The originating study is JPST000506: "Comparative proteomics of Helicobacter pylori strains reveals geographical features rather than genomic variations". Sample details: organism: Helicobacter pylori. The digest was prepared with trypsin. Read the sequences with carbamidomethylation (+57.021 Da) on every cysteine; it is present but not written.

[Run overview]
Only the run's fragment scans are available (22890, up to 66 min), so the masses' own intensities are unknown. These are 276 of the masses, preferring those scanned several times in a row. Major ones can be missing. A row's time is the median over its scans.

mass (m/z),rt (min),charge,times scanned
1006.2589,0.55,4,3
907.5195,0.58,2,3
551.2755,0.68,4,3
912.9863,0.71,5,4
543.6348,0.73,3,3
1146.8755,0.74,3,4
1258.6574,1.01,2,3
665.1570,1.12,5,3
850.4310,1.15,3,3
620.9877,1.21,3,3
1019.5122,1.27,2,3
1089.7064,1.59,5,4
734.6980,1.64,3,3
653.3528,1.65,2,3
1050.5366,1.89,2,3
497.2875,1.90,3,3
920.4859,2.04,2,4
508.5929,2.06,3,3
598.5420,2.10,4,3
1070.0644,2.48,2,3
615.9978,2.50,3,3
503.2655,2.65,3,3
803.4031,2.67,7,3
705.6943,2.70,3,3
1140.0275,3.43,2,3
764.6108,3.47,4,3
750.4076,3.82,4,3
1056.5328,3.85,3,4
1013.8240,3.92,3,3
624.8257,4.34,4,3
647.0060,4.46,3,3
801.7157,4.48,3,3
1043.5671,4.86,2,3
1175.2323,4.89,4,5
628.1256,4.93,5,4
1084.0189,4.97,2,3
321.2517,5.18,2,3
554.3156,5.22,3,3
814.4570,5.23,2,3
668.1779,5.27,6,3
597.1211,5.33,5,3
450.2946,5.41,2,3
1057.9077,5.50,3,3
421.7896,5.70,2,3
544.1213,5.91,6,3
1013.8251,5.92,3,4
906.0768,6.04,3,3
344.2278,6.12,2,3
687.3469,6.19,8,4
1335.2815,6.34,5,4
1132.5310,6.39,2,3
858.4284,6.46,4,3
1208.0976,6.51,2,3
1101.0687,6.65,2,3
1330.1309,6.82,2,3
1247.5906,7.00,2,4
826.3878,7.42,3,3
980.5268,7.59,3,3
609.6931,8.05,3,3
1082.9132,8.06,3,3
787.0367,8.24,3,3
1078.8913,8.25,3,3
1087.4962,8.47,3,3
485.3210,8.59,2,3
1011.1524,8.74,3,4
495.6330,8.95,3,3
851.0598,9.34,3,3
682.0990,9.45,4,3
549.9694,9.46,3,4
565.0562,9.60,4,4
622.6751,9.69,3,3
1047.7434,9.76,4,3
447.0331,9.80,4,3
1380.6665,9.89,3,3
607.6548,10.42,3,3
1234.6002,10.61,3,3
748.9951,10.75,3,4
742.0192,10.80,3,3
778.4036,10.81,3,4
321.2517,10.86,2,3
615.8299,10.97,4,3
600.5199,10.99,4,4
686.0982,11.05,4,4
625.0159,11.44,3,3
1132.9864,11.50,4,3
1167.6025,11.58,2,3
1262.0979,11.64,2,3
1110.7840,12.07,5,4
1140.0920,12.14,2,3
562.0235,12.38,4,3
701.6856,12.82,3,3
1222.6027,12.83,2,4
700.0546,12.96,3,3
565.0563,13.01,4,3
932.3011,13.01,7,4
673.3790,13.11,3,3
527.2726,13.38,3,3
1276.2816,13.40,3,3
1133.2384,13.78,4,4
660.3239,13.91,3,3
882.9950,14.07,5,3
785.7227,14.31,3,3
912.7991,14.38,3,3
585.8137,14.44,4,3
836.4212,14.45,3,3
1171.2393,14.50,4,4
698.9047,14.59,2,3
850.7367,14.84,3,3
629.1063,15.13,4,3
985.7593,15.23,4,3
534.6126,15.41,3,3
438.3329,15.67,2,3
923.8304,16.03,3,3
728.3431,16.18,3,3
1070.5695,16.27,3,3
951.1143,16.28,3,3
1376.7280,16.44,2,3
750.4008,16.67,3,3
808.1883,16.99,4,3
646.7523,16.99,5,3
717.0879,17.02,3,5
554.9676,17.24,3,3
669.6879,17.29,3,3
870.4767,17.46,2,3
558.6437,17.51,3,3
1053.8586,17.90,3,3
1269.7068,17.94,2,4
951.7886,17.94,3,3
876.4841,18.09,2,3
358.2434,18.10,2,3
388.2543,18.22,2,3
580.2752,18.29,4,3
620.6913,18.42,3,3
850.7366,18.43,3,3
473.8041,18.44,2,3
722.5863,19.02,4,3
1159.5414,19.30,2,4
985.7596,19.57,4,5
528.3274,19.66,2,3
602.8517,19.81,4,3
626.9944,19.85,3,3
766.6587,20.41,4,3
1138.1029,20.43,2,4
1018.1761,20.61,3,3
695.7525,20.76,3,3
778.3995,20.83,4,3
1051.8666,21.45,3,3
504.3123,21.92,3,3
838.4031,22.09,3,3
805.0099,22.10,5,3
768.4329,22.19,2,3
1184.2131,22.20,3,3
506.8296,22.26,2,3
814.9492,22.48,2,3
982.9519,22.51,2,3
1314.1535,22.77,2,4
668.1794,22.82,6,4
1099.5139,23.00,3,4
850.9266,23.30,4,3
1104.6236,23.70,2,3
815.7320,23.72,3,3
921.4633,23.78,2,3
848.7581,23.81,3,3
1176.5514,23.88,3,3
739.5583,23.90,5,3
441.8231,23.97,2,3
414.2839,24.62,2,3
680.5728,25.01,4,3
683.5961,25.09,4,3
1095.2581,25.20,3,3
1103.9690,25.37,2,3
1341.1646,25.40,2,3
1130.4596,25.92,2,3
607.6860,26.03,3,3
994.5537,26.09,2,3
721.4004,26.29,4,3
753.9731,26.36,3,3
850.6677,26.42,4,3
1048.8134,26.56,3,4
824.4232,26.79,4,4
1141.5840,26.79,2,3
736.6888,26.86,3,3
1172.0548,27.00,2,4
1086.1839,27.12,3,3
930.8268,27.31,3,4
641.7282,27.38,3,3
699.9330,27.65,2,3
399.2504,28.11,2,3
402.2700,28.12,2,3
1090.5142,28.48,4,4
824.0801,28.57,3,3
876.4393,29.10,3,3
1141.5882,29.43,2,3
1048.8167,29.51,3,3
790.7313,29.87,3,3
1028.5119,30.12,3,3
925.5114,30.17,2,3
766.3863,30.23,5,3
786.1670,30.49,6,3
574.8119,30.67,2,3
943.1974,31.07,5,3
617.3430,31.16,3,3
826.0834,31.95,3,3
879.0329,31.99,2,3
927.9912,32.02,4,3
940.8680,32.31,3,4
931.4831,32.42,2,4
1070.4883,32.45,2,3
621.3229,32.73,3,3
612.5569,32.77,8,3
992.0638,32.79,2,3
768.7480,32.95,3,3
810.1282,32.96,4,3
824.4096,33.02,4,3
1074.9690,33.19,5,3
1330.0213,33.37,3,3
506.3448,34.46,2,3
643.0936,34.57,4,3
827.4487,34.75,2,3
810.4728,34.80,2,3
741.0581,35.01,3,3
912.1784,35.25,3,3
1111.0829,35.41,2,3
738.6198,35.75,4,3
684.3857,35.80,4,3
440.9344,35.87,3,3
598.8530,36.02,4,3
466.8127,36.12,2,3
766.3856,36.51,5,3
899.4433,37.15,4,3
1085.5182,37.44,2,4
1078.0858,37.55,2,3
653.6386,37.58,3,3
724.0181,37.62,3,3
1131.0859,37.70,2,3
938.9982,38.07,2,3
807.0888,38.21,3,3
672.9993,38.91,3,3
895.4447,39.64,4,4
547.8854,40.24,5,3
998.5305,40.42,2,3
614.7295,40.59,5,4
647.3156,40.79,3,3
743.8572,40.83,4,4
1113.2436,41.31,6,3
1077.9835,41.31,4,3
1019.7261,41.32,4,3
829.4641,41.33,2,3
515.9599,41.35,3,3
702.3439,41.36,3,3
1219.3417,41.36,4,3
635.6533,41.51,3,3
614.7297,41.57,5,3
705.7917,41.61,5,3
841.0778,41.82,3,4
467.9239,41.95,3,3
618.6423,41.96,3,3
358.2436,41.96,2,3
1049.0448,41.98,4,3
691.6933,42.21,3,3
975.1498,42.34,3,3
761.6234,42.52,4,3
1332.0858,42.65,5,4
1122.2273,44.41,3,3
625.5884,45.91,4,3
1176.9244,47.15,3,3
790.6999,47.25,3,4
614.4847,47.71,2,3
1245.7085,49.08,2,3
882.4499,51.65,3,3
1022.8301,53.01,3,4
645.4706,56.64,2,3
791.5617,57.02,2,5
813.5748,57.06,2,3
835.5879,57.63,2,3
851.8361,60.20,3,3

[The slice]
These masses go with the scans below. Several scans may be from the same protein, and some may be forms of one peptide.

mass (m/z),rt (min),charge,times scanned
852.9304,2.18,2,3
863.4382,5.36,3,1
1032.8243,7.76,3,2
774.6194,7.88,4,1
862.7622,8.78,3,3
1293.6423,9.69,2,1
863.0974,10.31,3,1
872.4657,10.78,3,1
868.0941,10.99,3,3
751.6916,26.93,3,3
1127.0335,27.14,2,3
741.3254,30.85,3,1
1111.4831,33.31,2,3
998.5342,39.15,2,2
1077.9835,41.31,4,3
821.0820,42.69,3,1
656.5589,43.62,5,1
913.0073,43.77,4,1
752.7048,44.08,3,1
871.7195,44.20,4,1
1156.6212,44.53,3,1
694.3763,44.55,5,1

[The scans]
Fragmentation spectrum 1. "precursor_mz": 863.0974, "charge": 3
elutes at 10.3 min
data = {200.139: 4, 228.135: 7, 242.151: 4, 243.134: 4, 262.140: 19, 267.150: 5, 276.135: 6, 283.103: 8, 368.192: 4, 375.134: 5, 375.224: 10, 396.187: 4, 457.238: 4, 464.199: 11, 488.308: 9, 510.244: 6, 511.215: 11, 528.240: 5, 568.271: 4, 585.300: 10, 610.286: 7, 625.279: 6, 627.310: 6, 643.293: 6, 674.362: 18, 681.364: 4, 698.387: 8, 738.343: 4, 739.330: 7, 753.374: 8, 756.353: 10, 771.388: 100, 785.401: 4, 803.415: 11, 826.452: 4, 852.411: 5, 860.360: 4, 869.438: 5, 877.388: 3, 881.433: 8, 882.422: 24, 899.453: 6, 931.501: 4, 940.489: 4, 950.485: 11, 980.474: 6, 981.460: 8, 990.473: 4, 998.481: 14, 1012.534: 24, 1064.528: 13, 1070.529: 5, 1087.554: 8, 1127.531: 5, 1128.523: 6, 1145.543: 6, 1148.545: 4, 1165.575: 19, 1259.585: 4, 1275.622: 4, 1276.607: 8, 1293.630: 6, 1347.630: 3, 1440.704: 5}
Peak assignments:
  200.139 a2
  228.135 b2
  242.151 int. QI
  262.140 y2
  375.134 int. MEN
  457.238 b4
  464.199 y4
  568.271 b5-NH3
  585.300 b5
  681.364 b6-NH3
  698.387 b6
  753.374 y7-H2O
  771.388 y7
  826.452 b7
  881.433 y8-H2O
  882.422 y8-NH3
  899.453 y8
  940.489 b8
  1012.534 y9
  1070.529 b9-NH3
  1087.554 b9
  1347.630 b11
ID: INTQQIQNFMENIIQPPISDDK selected as M+1, 0.70; INTQQIQDFMENIIQPPISDDK, 0.20
More than one peptide fits the precursor and some of the fragments.
Source protein: a variant or close relative of Cag pathogenicity island protein (cagA, Q9RF16), if the peptide is right
Probable co-eluting peptide: QGNLDVELEFFQTNFEGEIIDK (3+), giving y3 375.224, y4 488.308, b5 528.240, b6 627.310, b7 756.353, y7 803.415, b8 869.438, y8 950.485, b9 998.481, y9 1064.528, b10 1145.543, y10 1165.575, y11 1293.630, y12 1440.704

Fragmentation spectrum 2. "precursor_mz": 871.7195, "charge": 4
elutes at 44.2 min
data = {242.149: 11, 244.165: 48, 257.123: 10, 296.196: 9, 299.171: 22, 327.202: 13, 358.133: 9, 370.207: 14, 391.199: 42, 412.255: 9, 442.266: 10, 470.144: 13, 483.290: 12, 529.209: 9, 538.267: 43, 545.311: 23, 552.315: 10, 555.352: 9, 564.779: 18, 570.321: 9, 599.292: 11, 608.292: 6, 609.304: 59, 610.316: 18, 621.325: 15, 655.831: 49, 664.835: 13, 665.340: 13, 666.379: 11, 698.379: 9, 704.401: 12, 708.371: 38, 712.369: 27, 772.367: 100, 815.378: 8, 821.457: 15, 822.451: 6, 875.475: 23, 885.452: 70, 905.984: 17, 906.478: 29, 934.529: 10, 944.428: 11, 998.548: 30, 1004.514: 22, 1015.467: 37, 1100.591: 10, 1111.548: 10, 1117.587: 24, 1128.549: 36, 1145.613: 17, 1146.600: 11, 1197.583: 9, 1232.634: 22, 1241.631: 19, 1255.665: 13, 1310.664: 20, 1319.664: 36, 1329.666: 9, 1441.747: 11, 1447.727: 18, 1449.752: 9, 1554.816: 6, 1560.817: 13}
Peak assignments:
  242.149 int. LQ
  244.165 y2
  257.123 int. ANA
  299.171 int. IAN
  327.202 y3-CH4SO
  358.133 b3
  370.207 int. IANA
  391.199 y3
  412.255 int. LIAN
  442.266 int. KLEA
  529.209 int. YAFM(ox)
  538.267 y4
  564.779 b10++
  609.304 y5
  621.325 b11++
  655.831 b12-H2O++
  664.835 b12++
  665.340 b12++ isotope
  708.371 y6-CH4SO
  712.369 b13-H2O++
  772.367 y6
  815.378 b7
  821.457 y7-CH4SO
  885.452 y7
  905.984 b17++
  906.478 b17++ isotope
  944.428 b8
  1015.467 b9
  1117.587 b21-H2O++
  1128.549 b10
  1145.613 y9
  1232.634 y10
  1241.631 b11
  1255.665 y11-CH4SO
  1310.664 b12-H2O
  1319.664 y11
  1441.747 b13
  1447.727 y12
  1554.816 b14
  1560.817 y13
ID: NNESEKLEALLSLIANALLQSSFLLYAFM(ox)PK, 0.99
Source protein: Methionine--tRNA ligase (metG, P56127)

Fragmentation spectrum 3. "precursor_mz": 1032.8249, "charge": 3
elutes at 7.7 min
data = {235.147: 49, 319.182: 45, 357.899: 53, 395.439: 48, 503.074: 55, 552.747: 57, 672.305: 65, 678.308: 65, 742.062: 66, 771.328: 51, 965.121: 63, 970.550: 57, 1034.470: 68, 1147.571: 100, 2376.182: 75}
Peak assignments:
  678.308 y5
  1034.470 y9
  1147.571 y10
ID: WDVHDVHQILEEYHFIGLADWEESK selected as M+1, 0.60
Source protein: Pyruvate kinase (RGC53_04465, A0AAW8XEB6), if the peptide is right

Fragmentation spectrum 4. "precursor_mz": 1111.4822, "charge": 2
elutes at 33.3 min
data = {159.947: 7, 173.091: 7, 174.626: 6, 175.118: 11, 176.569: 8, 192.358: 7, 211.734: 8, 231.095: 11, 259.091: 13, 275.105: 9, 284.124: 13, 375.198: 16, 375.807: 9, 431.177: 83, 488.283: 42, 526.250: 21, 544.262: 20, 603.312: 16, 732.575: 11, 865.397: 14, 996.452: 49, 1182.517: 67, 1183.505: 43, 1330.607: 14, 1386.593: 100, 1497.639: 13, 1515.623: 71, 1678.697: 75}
Peak assignments:
  173.091 b2
  175.118 y1
  231.095 int. TE
  259.091 int. EE
  284.124 b3-H2O
  375.198 y3
  431.177 b4
  488.283 y4
  526.250 b5-H2O
  544.262 b5
  603.312 y5
  865.397 y7
  996.452 y8
  1182.517 y10
  1386.593 y12
  1497.639 y13-H2O
  1515.623 y13
  1678.697 y14
ID: ATEEIYEGFADMFDDLAER, 0.99
Source protein: a variant or close relative of DNA protection during starvation protein (dps, P43313)

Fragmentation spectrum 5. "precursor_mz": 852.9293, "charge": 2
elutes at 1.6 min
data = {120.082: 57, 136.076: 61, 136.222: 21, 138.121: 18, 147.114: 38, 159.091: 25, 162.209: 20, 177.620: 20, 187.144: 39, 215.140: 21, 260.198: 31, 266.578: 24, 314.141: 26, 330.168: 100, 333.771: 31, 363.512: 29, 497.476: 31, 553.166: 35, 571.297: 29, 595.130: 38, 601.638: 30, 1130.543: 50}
Peak assignments: none
ID: no peptide assigned

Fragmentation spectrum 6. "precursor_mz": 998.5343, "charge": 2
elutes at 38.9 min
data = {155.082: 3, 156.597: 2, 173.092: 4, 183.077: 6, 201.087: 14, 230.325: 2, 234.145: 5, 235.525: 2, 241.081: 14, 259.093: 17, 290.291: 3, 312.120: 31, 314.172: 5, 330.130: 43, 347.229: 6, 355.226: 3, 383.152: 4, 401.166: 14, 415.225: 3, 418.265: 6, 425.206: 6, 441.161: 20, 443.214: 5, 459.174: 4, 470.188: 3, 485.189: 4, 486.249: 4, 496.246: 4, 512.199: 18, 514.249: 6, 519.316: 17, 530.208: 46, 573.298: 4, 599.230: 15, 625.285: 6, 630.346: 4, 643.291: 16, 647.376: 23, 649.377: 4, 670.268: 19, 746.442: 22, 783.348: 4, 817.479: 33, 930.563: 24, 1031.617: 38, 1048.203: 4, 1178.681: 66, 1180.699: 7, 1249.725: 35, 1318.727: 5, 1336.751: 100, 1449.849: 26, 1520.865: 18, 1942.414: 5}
Peak assignments:
  173.092 a2
  183.077 b2-H2O
  201.087 b2
  234.145 y2
  312.120 b3-H2O
  314.172 int. EAI
  330.130 b3
  347.229 y3
  401.166 int. AEEA
  418.265 y4
  441.161 b4-H2O
  443.214 int. EEAI
  459.174 b4
  512.199 b5-H2O
  519.316 y5
  530.208 b5
  625.285 b6-H2O
  630.346 y6-H2O
  643.291 b6
  783.348 b8-H2O
ID: EAEEAISAFTLAIETALSK selected as M+2, 0.90
Source protein: a variant or close relative of DNA-binding protein HU (hup, Q9ZL08)

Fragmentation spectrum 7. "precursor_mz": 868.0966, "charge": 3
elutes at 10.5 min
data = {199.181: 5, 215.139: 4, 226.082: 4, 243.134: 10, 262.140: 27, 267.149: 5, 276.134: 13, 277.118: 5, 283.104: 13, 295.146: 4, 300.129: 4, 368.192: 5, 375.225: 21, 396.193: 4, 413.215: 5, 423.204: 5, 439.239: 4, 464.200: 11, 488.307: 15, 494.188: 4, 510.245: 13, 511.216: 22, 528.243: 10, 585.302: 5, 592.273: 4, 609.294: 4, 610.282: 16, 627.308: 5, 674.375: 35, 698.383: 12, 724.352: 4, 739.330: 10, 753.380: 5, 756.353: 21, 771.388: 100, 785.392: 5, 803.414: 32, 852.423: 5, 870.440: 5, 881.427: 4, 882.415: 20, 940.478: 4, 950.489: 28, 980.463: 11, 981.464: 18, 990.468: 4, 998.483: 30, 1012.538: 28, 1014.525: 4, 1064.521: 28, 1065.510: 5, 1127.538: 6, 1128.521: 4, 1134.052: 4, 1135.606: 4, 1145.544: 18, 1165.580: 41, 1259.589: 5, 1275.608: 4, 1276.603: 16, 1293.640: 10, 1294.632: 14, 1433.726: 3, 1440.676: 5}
Peak assignments:
  262.140 y2
  464.200 y4
  585.302 b5
  698.383 b6
  753.380 y7-H2O
  771.388 y7
  881.427 y8-H2O
  882.415 y8-NH3
  940.478 b8
  1012.538 y9
  1064.521 y18-H2O++
ID: INTQQIQNFM(ox)ENIIQPPISDDK, 0.90
Source protein: a variant or close relative of Cag pathogenicity island protein (cagA, Q9RF16)

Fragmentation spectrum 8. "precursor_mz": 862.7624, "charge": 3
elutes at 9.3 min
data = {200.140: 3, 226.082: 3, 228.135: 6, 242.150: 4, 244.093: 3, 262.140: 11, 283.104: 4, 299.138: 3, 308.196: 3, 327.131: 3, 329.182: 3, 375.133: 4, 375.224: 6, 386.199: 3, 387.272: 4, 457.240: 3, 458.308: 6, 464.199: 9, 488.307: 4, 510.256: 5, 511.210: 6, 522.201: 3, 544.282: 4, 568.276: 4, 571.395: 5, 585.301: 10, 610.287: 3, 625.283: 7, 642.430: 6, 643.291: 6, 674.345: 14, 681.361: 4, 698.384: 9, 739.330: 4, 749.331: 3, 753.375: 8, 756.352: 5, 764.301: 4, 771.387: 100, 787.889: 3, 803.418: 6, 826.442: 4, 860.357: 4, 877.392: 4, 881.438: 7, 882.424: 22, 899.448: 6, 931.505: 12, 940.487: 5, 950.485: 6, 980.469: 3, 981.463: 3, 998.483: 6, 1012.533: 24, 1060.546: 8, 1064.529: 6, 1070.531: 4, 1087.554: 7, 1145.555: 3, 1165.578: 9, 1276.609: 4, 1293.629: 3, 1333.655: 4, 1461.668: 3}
Relative to scan 7, this peptide measures about 16.00 Da lighter. Recurring here: that scan's b5, b6, b8, y2, y4, y7 and y9.
Peak assignments:
  200.140 a2
  226.082 int. EN-H2O
  228.135 b2
  242.150 int. QI
  244.093 int. EN
  262.140 y2
  308.196 int. PPI
  329.182 b3
  375.133 int. MEN
  386.199 y7++
  457.240 b4
  464.199 y4
  510.256 int. PPISD
  522.201 int. NFME
  568.276 b5-NH3
  585.301 b5
  625.283 int. PPISDD
  681.361 b6-NH3
  698.384 b6
  753.375 y7-H2O
  771.387 y7
  826.442 b7
  881.438 y8-H2O
  882.424 y8-NH3
  899.448 y8
  940.487 b8
  1012.533 y9
  1070.531 b9-NH3
  1087.554 b9
  1461.668 b12
ID: INTQQIQNFMENIIQPPISDDK, 0.90
Source protein: a variant or close relative of Cag pathogenicity island protein (cagA, Q9RF16)

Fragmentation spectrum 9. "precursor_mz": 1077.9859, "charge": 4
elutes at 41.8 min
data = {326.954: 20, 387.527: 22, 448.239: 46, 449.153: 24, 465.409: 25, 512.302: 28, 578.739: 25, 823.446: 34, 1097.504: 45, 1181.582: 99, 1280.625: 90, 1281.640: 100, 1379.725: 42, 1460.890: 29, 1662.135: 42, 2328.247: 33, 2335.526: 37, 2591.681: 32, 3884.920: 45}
Peak assignments:
  448.239 y4
  823.446 y7
  1181.582 y10
  1280.625 y11
  1379.725 y12
ID: VVFTYDCLDSFHDNEPHM(ox)GGYSNNIVVDENYVISVDK selected as M+1, 0.45
Source protein: a variant or close relative of Alcohol dehydrogenase (BIZ48_05780, A0A1Q9J8M6), if the peptide is right

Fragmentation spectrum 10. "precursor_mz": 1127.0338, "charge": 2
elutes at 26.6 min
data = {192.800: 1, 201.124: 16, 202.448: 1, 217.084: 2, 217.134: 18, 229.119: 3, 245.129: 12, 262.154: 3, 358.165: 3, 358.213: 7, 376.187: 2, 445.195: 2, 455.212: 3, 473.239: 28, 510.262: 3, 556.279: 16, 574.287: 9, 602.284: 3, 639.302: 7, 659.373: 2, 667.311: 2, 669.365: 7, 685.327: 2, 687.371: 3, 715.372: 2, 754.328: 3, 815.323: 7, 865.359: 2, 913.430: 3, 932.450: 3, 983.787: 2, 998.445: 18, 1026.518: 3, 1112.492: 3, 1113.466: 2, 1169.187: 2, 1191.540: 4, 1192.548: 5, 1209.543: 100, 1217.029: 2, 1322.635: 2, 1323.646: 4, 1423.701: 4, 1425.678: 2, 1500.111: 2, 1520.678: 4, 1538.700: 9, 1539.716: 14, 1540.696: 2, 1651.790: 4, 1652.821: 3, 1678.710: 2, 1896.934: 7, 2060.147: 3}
Peak assignments:
  201.124 a2
  217.084 int. DT
  217.134 int. PF-CO
  229.119 b2
  245.129 int. PF
  358.165 b3
  358.213 int. PFL
  376.187 int. FLD
  455.212 b4
  473.239 int. PFLD
  510.262 y4
  574.287 a5
  602.284 b5
  639.302 y5
  687.371 a6
  715.372 b6
  754.328 y6
  913.430 b8-H2O
  998.445 y8
  1026.518 b9-H2O
  1112.492 y9
  1191.540 y10-H2O
  1209.543 y10
  1322.635 y11
  1423.701 y12
  1520.678 y13-H2O
  1538.700 y13
  1539.716 y13 isotope
  1651.790 y14
ID: DIEPFLDTIPNPFDEDFTK, 0.99
Source protein: Glycosyltransferase family 8 protein (F7218_06430, A0A7K1P199)

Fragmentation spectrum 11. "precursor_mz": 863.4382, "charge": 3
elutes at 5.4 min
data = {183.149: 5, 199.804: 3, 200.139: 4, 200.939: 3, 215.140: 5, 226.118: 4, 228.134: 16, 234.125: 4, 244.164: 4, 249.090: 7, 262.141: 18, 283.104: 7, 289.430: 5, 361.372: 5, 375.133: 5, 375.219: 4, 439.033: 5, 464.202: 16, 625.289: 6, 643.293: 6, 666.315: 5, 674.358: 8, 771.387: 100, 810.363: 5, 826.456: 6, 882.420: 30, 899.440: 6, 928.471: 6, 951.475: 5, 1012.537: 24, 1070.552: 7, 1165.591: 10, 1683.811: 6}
Peak assignments:
  200.139 a2
  215.140 int. TI
  226.118 int. QP
  228.134 b2
  262.141 y2
  375.133 int. MEN
  464.202 y4
  666.315 b11-H2O++
  771.387 y7
  882.420 y8-NH3
  899.440 y8
  1012.537 y9
ID: INTQTIRDFMENIIQPPISDDK, 0.90
Source protein: a variant or close relative of Cag pathogenicity island protein (cagA, Q9RF16)

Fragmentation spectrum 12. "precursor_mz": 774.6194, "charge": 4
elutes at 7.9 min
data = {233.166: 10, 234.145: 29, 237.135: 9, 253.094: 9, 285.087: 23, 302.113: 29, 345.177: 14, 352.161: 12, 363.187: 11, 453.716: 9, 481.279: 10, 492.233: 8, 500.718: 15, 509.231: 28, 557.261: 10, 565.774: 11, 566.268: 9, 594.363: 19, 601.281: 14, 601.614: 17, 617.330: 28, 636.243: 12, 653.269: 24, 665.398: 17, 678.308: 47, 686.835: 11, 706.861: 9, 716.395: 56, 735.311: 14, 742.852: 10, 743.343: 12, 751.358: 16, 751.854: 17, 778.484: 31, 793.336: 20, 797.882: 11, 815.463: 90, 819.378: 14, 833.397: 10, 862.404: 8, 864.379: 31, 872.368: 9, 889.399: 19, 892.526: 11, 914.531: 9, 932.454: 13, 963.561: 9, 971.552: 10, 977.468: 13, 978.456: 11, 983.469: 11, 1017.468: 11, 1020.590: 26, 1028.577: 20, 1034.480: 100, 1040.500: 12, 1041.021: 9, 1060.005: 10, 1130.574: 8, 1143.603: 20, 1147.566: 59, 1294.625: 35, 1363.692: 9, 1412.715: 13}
Peak assignments:
  234.145 y2
  237.135 int. VH
  253.094 int. HD
  302.113 b2
  345.177 y3-H2O
  352.161 int. DVH
  363.187 y3
  492.233 y4
  500.718 b8-NH3++
  509.231 b8++
  557.261 b9-NH3++
  565.774 b9++
  601.281 b14+++
  601.614 b14+++ isotope
  653.269 b5
  678.308 y5
  686.835 b11++
  742.852 b12-NH3++
  751.358 b12++
  751.854 b12++ isotope
  793.336 y6
  797.882 y13++
  862.404 y14++
  864.379 y7
  889.399 b7
  977.468 y8
  983.469 y16++
  1034.480 y9
  1060.005 b17++
  1147.566 y10
  1294.625 y11
ID: WDVHDVHQILEEYHFIGLADWEESK, 0.99
Source protein: Pyruvate kinase (RGC53_04465, A0AAW8XEB6)

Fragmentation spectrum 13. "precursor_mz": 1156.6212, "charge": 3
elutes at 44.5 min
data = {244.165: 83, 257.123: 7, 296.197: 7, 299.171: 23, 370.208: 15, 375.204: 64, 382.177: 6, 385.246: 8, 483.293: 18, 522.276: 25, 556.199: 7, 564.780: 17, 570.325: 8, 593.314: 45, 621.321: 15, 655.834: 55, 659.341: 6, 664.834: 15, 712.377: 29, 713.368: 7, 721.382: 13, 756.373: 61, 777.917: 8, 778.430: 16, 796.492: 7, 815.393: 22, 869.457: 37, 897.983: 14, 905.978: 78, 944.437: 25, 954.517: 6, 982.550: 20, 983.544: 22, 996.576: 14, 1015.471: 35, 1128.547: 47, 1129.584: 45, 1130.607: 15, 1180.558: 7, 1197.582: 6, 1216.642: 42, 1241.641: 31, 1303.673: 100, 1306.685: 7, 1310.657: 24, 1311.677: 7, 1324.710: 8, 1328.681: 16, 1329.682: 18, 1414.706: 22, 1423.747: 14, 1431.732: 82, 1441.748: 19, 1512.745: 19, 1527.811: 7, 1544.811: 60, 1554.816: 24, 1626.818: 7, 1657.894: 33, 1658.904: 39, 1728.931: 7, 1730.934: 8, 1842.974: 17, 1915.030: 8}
Against scan 2, the neutral mass is about 16.01 Da lighter. The peaks in common include scan 2's b10++, b11, b11++, b12++, b13, b14, b17++ and y2. Moved by the same mass: scan 2's y6 to 756.373, y7 to 869.457, y10 to 1216.642, y11 to 1303.673, y12 to 1431.732.
Peak assignments:
  244.165 y2
  257.123 int. ANA
  299.171 int. IAN
  370.208 int. IANA
  375.204 y3
  382.177 int. YAF
  385.246 int. ALLS
  522.276 y4
  556.199 b5-H2O
  564.780 b10++
  593.314 y5
  621.321 b11++
  655.834 b12-H2O++
  664.834 b12++
  712.377 b13-H2O++
  721.382 b13++
  756.373 y6
  777.917 b14++
  815.393 b7
  869.457 y7
  905.978 b17++
  944.437 b8
  982.550 y8
  1015.471 b9
  1128.547 b10
  1216.642 y10
  1241.641 b11
  1303.673 y11
  1310.657 b12-H2O
  1328.681 b12
  1329.682 b12 isotope
  1414.706 y12-NH3
  1423.747 b13-H2O
  1431.732 y12
  1441.748 b13
  1527.811 y13-NH3
  1544.811 y13
  1554.816 b14
  1657.894 y14
  1658.904 y14 isotope
  1728.931 y15
  1842.974 y16
ID: NNESEKLEALLSLIANALLQSSFLLYAFMPK, 0.99
Source protein: Methionine--tRNA ligase (metG, P56127)

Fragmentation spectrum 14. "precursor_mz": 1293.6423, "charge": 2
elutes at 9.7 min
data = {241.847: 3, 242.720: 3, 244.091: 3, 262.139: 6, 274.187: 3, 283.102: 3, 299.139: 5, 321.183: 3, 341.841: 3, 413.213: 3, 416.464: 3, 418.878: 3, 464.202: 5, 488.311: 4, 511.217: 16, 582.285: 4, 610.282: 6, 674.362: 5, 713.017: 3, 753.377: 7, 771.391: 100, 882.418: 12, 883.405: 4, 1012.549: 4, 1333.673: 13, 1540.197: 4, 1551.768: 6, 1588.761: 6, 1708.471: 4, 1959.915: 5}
Same neutral mass as scan 8, at another charge and at about the same time. Shared peaks include scan 8's y2, y4, y7 and y9.
Peak assignments:
  244.091 int. EN
  262.139 y2
  464.202 y4
  753.377 y7-H2O
  771.391 y7
  882.418 y8-NH3
  1012.549 y9
ID: INTQQIQNFMENIIQPPISDDK, 0.60
Source protein: a variant or close relative of Cag pathogenicity island protein (cagA, Q9RF16), if the peptide is right

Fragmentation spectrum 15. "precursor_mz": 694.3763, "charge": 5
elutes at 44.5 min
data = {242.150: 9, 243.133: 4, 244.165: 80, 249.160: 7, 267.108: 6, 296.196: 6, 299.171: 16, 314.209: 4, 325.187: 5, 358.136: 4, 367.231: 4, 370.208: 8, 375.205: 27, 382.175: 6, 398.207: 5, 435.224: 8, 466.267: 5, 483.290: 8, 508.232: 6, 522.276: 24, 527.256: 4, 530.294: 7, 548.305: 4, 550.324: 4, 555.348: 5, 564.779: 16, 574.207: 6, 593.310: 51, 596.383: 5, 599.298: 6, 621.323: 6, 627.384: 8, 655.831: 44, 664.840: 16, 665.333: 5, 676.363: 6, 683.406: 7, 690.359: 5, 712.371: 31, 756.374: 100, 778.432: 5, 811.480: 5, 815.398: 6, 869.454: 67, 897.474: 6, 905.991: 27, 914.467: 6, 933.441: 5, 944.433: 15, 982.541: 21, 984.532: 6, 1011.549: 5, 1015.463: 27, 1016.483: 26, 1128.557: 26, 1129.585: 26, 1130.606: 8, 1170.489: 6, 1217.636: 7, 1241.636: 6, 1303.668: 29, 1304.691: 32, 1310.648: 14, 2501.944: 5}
Same neutral mass as scan 13, at another charge and at about the same time. Shared peaks include that scan's y2, y3, y4, y5, y6, y7, y8 and y11.
Peak assignments:
  242.150 int. LQ
  243.133 int. LE
  244.165 y2
  296.196 int. LLS-H2O
  299.171 int. IAN
  314.209 int. LLS
  358.136 b3
  370.208 int. IANA
  375.205 y3
  382.175 int. YAF
  435.224 int. SSFL
  508.232 b9++
  522.276 y4
  564.779 b10++
  574.207 b5
  593.310 y5
  621.323 b11++
  655.831 b12-H2O++
  664.840 b12++
  712.371 b13-H2O++
  756.374 y6
  815.398 b7
  869.454 y7
  897.474 b17-NH3++
  905.991 b17++
  944.433 b8
  982.541 y8
  1015.463 b9
  1128.557 b10
  1241.636 b11
  1303.668 y11
  1310.648 b12-H2O
ID: NNESEKLEALLSLIANALLQSSFLLYAFMPK, 0.99
Source protein: Methionine--tRNA ligase (metG, P56127)

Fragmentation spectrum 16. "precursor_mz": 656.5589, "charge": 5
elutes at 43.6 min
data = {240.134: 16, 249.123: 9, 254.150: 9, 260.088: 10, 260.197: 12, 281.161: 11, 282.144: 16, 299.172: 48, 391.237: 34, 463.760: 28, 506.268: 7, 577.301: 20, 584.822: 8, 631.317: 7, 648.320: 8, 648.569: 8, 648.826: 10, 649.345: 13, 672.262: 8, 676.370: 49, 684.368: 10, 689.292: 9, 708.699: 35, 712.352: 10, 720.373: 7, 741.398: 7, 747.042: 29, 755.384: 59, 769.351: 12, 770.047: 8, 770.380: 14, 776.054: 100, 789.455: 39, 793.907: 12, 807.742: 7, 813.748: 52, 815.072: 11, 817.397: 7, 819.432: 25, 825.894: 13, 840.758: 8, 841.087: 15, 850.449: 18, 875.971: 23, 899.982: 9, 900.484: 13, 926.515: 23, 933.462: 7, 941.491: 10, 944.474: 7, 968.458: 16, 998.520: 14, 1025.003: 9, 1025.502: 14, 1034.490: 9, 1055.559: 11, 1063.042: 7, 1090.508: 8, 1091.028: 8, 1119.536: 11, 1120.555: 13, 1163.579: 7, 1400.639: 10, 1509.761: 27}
Peak assignments:
  249.123 b2
  684.368 b12++
  720.373 y11++
  793.907 y12++
  850.449 y13++
  899.982 y14++
  900.484 y14++ isotope
  944.474 y7
  1163.579 y9-NH3
ID: TFEILKHLQADAIVLFMKVHNFHWNVK, 0.90
Source protein: DNA protection during starvation protein (dps, P43313)
Probable co-eluting peptide: NALSDGANMLKPDELEHLVADMLK (4+), giving y2 260.197, b3 299.172, y3 391.237, y4 506.268, y5 577.301, y6 676.370, y7 789.455, y8 926.515, y9 1055.559, y13 1509.761

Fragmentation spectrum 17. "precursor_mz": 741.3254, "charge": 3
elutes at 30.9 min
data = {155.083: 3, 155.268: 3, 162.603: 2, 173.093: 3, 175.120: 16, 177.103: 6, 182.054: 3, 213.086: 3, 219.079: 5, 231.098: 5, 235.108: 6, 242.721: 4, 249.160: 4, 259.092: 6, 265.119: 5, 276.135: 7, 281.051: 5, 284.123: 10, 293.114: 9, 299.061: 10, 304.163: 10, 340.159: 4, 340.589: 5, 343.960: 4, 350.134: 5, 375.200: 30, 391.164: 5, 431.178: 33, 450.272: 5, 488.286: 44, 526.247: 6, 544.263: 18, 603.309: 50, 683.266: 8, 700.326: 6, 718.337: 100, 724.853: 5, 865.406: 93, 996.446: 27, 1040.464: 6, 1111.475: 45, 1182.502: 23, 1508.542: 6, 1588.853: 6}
Same neutral mass as scan 4, at another charge, but 2 min earlier. Shared peaks include scan 4's b5, y1, y3, y4, y5, y7, y8 and y10.
Peak assignments:
  155.083 b2-H2O
  173.093 b2
  175.120 y1
  213.086 int. TE-H2O
  231.098 int. TE
  259.092 int. EE
  265.119 int. YE-CO
  276.135 int. GFA
  284.123 b3-H2O
  293.114 int. YE
  304.163 y2
  350.134 int. YEG
  375.200 y3
  391.164 int. GFAD
  431.178 b4
  488.286 y4
  526.247 b5-H2O
  544.263 b5
  603.309 y5
  700.326 y6-H2O
  718.337 y6
  865.406 y7
  996.446 y8
  1040.464 b9
  1182.502 y10
ID: ATEEIYEGFADMFDDLAER, 0.99
Source protein: a variant or close relative of DNA protection during starvation protein (dps, P43313)

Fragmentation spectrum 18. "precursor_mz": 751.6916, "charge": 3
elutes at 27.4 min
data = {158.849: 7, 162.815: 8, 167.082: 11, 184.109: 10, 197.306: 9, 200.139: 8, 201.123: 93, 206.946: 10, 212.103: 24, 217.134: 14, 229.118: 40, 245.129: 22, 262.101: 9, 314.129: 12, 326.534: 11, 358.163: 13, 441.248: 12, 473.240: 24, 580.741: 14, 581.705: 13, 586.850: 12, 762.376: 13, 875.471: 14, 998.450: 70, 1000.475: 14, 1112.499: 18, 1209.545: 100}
The same neutral mass as scan 10, in a different charge state. The peaks in common include scan 10's b2, b3, y8, y9 and y10.
Peak assignments:
  184.109 int. PN-CO
  201.123 a2
  212.103 int. PN
  217.134 int. PF-CO
  229.118 b2
  245.129 int. PF
  358.163 b3
  473.240 int. PFLD
  998.450 y8
  1112.499 y9
  1209.545 y10
ID: DIEPFLDTIPNPFDEDFTK, 0.90
Source protein: Glycosyltransferase family 8 protein (F7218_06430, A0A7K1P199)

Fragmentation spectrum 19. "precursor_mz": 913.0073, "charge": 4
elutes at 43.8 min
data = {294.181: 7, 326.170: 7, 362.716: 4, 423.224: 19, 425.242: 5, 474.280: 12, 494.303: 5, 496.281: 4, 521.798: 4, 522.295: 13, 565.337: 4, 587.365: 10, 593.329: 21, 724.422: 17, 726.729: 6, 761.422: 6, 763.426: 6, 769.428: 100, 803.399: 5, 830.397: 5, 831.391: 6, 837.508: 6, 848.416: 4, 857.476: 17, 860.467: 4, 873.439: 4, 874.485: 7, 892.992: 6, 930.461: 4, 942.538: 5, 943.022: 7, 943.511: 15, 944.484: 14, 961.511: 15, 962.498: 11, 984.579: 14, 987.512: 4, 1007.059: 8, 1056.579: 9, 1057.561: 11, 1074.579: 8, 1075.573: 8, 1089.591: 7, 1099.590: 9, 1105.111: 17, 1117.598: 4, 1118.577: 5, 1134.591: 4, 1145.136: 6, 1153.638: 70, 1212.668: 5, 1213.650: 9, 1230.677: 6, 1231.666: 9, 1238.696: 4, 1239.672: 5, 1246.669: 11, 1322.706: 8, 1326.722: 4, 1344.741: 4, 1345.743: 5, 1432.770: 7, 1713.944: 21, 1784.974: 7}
Peak assignments:
  294.181 y5++
  326.170 int. PVE
  362.716 y6++
  423.224 int. PPVE
  425.242 int. PVEV
  474.280 y4
  496.281 int. PVEVA
  522.295 int. PPVEV
  587.365 y5
  593.329 int. PPVEVA
  724.422 y6
  769.428 y21+++
  837.508 y7
  857.476 y15++
  873.439 b8-NH3
  892.992 y16++
  942.538 y17++
  944.484 b9-NH3
  961.511 b9
  984.579 y8
  1007.059 y18++
  1056.579 y19++
  1057.561 b10-NH3
  1074.579 b10
  1075.573 b10 isotope
  1099.590 y9
  1105.111 y20++
  1145.136 y21-NH3++
  1153.638 y21++
  1212.668 b12-H2O
  1213.650 b12-NH3
  1230.677 b12
  1238.696 y23++
  1246.669 y10
  1326.722 b13-NH3
  1344.741 y25++
  1345.743 y11
  1432.770 y12
  1713.944 y15
  1784.974 y16
ID: LLTYNGDLALVGLPPVEVAPALSVFDFIHLGNRK, 0.98
Source protein: Alcohol dehydrogenase (BIZ48_05780, A0A1Q9J8M6)

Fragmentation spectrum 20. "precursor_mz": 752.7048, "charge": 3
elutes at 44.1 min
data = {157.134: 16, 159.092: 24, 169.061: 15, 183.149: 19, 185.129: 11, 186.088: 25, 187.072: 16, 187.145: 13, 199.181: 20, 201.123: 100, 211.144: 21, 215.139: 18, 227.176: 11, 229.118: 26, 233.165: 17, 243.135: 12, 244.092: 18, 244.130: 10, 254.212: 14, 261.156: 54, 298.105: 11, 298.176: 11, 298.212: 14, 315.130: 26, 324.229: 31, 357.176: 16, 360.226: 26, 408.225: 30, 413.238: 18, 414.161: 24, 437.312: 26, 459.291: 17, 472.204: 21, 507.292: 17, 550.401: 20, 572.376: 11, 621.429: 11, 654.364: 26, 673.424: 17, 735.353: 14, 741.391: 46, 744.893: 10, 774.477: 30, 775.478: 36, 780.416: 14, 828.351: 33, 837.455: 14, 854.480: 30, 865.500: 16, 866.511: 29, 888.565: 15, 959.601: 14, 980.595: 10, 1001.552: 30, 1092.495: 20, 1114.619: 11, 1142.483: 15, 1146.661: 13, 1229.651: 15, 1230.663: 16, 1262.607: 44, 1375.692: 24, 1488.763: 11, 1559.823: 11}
Peak assignments:
  159.092 imm. W
  169.061 b2-NH3
  186.088 b2
  244.130 y2-NH3
  261.156 y2
  298.105 b3-NH3
  315.130 b3
  408.225 y3
  414.161 int. PSGGD
  507.292 y4
  654.364 y5
  741.391 y6
  837.455 y7-NH3
  854.480 y7
  1001.552 y8
  1114.619 y9
  1142.483 b11
  1229.651 y10
  1230.663 y10 isotope
ID: NAEPSGGDWLDIFLSFVFNK, 0.99
Source protein: a variant or close relative of Cag pathogenicity island protein (cagA, Q9RF16)

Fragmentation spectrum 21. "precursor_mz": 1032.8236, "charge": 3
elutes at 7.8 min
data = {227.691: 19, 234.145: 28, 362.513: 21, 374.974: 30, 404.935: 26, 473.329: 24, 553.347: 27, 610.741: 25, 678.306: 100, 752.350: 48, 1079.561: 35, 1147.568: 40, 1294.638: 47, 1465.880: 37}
Peak assignments:
  234.145 y2
  678.306 y5
  1147.568 y10
  1294.638 y11
ID: WDVHDVHQILEEYHFIGLADWEESK selected as M+1, 0.60
Source protein: Pyruvate kinase (RGC53_04465, A0AAW8XEB6), if the peptide is right

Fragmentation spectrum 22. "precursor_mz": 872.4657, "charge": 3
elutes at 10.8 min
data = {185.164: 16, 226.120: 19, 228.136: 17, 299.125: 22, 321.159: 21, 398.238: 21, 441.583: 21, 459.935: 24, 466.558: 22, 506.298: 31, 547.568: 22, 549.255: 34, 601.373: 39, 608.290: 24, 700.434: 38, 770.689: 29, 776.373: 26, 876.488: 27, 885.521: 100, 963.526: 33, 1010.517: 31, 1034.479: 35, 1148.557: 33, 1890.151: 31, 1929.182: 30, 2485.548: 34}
Peak assignments: none
ID: no reliable match

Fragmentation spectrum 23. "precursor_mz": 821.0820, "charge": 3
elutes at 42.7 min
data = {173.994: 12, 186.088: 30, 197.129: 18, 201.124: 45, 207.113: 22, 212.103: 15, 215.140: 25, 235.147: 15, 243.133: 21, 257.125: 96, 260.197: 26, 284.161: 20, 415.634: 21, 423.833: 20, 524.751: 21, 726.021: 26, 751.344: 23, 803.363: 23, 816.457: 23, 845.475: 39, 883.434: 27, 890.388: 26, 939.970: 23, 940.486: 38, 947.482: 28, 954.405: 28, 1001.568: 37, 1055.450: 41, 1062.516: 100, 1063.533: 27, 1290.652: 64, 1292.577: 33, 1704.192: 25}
Peak assignments:
  186.088 b2
  257.125 b3
  260.197 y2
  284.161 int. PSV
  947.482 y8
  1062.516 y9
ID: NAALSLTMSPSVNLDAQELMDIK, 0.60
Source protein: a variant or close relative of Large ribosomal subunit protein uL1 (rplA, P56029), if the peptide is right

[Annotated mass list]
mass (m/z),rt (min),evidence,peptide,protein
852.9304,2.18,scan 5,unlabelled,-
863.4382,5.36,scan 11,INTQTIRDFMENIIQPPISDDK,a variant or close relative of cagA
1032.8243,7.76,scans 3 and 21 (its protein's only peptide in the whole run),WDVHDVHQILEEYHFIGLADWEESK selected as M+1 (uncertain),"Pyruvate kinase (A0AAW8XEB6), if the peptide is right (rests on one peptide)"
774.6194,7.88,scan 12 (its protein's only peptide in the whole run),WDVHDVHQILEEYHFIGLADWEESK,Pyruvate kinase (A0AAW8XEB6) (rests on one peptide)
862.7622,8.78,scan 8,INTQQIQNFMENIIQPPISDDK,a variant or close relative of cagA
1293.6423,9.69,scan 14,INTQQIQNFMENIIQPPISDDK (uncertain),"a variant or close relative of cagA, if the peptide is right"
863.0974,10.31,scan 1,INTQQIQNFMENIIQPPISDDK selected as M+1 (uncertain),"a variant or close relative of cagA, if the peptide is right"
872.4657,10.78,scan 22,unlabelled,-
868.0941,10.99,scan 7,INTQQIQNFM(ox)ENIIQPPISDDK,a variant or close relative of cagA
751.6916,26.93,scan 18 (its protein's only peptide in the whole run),DIEPFLDTIPNPFDEDFTK,Glycosyltransferase family 8 protein (A0A7K1P199) (rests on one peptide)
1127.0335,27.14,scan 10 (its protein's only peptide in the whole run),DIEPFLDTIPNPFDEDFTK,Glycosyltransferase family 8 protein (A0A7K1P199) (rests on one peptide)
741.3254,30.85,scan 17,ATEEIYEGFADMFDDLAER,a variant or close relative of dps
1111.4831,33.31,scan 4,ATEEIYEGFADMFDDLAER,a variant or close relative of dps
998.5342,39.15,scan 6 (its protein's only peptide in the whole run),EAEEAISAFTLAIETALSK selected as M+2,a variant or close relative of hup (rests on one peptide)
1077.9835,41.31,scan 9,VVFTYDCLDSFHDNEPHM(ox)GGYSNNIVVDENYVISVDK selected as M+1 (only a guess),"a variant or close relative of Alcohol dehydrogenase (A0A1Q9J8M6), if the peptide is right"
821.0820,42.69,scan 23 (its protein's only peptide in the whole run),NAALSLTMSPSVNLDAQELMDIK (uncertain),"a variant or close relative of rplA, if the peptide is right (rests on one peptide)"
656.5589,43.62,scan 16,TFEILKHLQADAIVLFMKVHNFHWNVK,dps
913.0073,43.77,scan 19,LLTYNGDLALVGLPPVEVAPALSVFDFIHLGNRK,Alcohol dehydrogenase (A0A1Q9J8M6)
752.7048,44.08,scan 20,NAEPSGGDWLDIFLSFVFNK,a variant or close relative of cagA
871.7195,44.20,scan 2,NNESEKLEALLSLIANALLQSSFLLYAFM(ox)PK,metG
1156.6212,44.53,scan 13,NNESEKLEALLSLIANALLQSSFLLYAFMPK,metG
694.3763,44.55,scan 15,NNESEKLEALLSLIANALLQSSFLLYAFMPK,metG

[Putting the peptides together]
- Scans 4, 16 and 17: 2 peptides of DNA protection during starvation protein (dps, P43313) or of its close relatives.
- Scans 7, 8, 11 and 20: 3 peptides of Cag pathogenicity island protein (cagA, Q9RF16) or of its close relatives. Scans 1 and 14 may belong here too.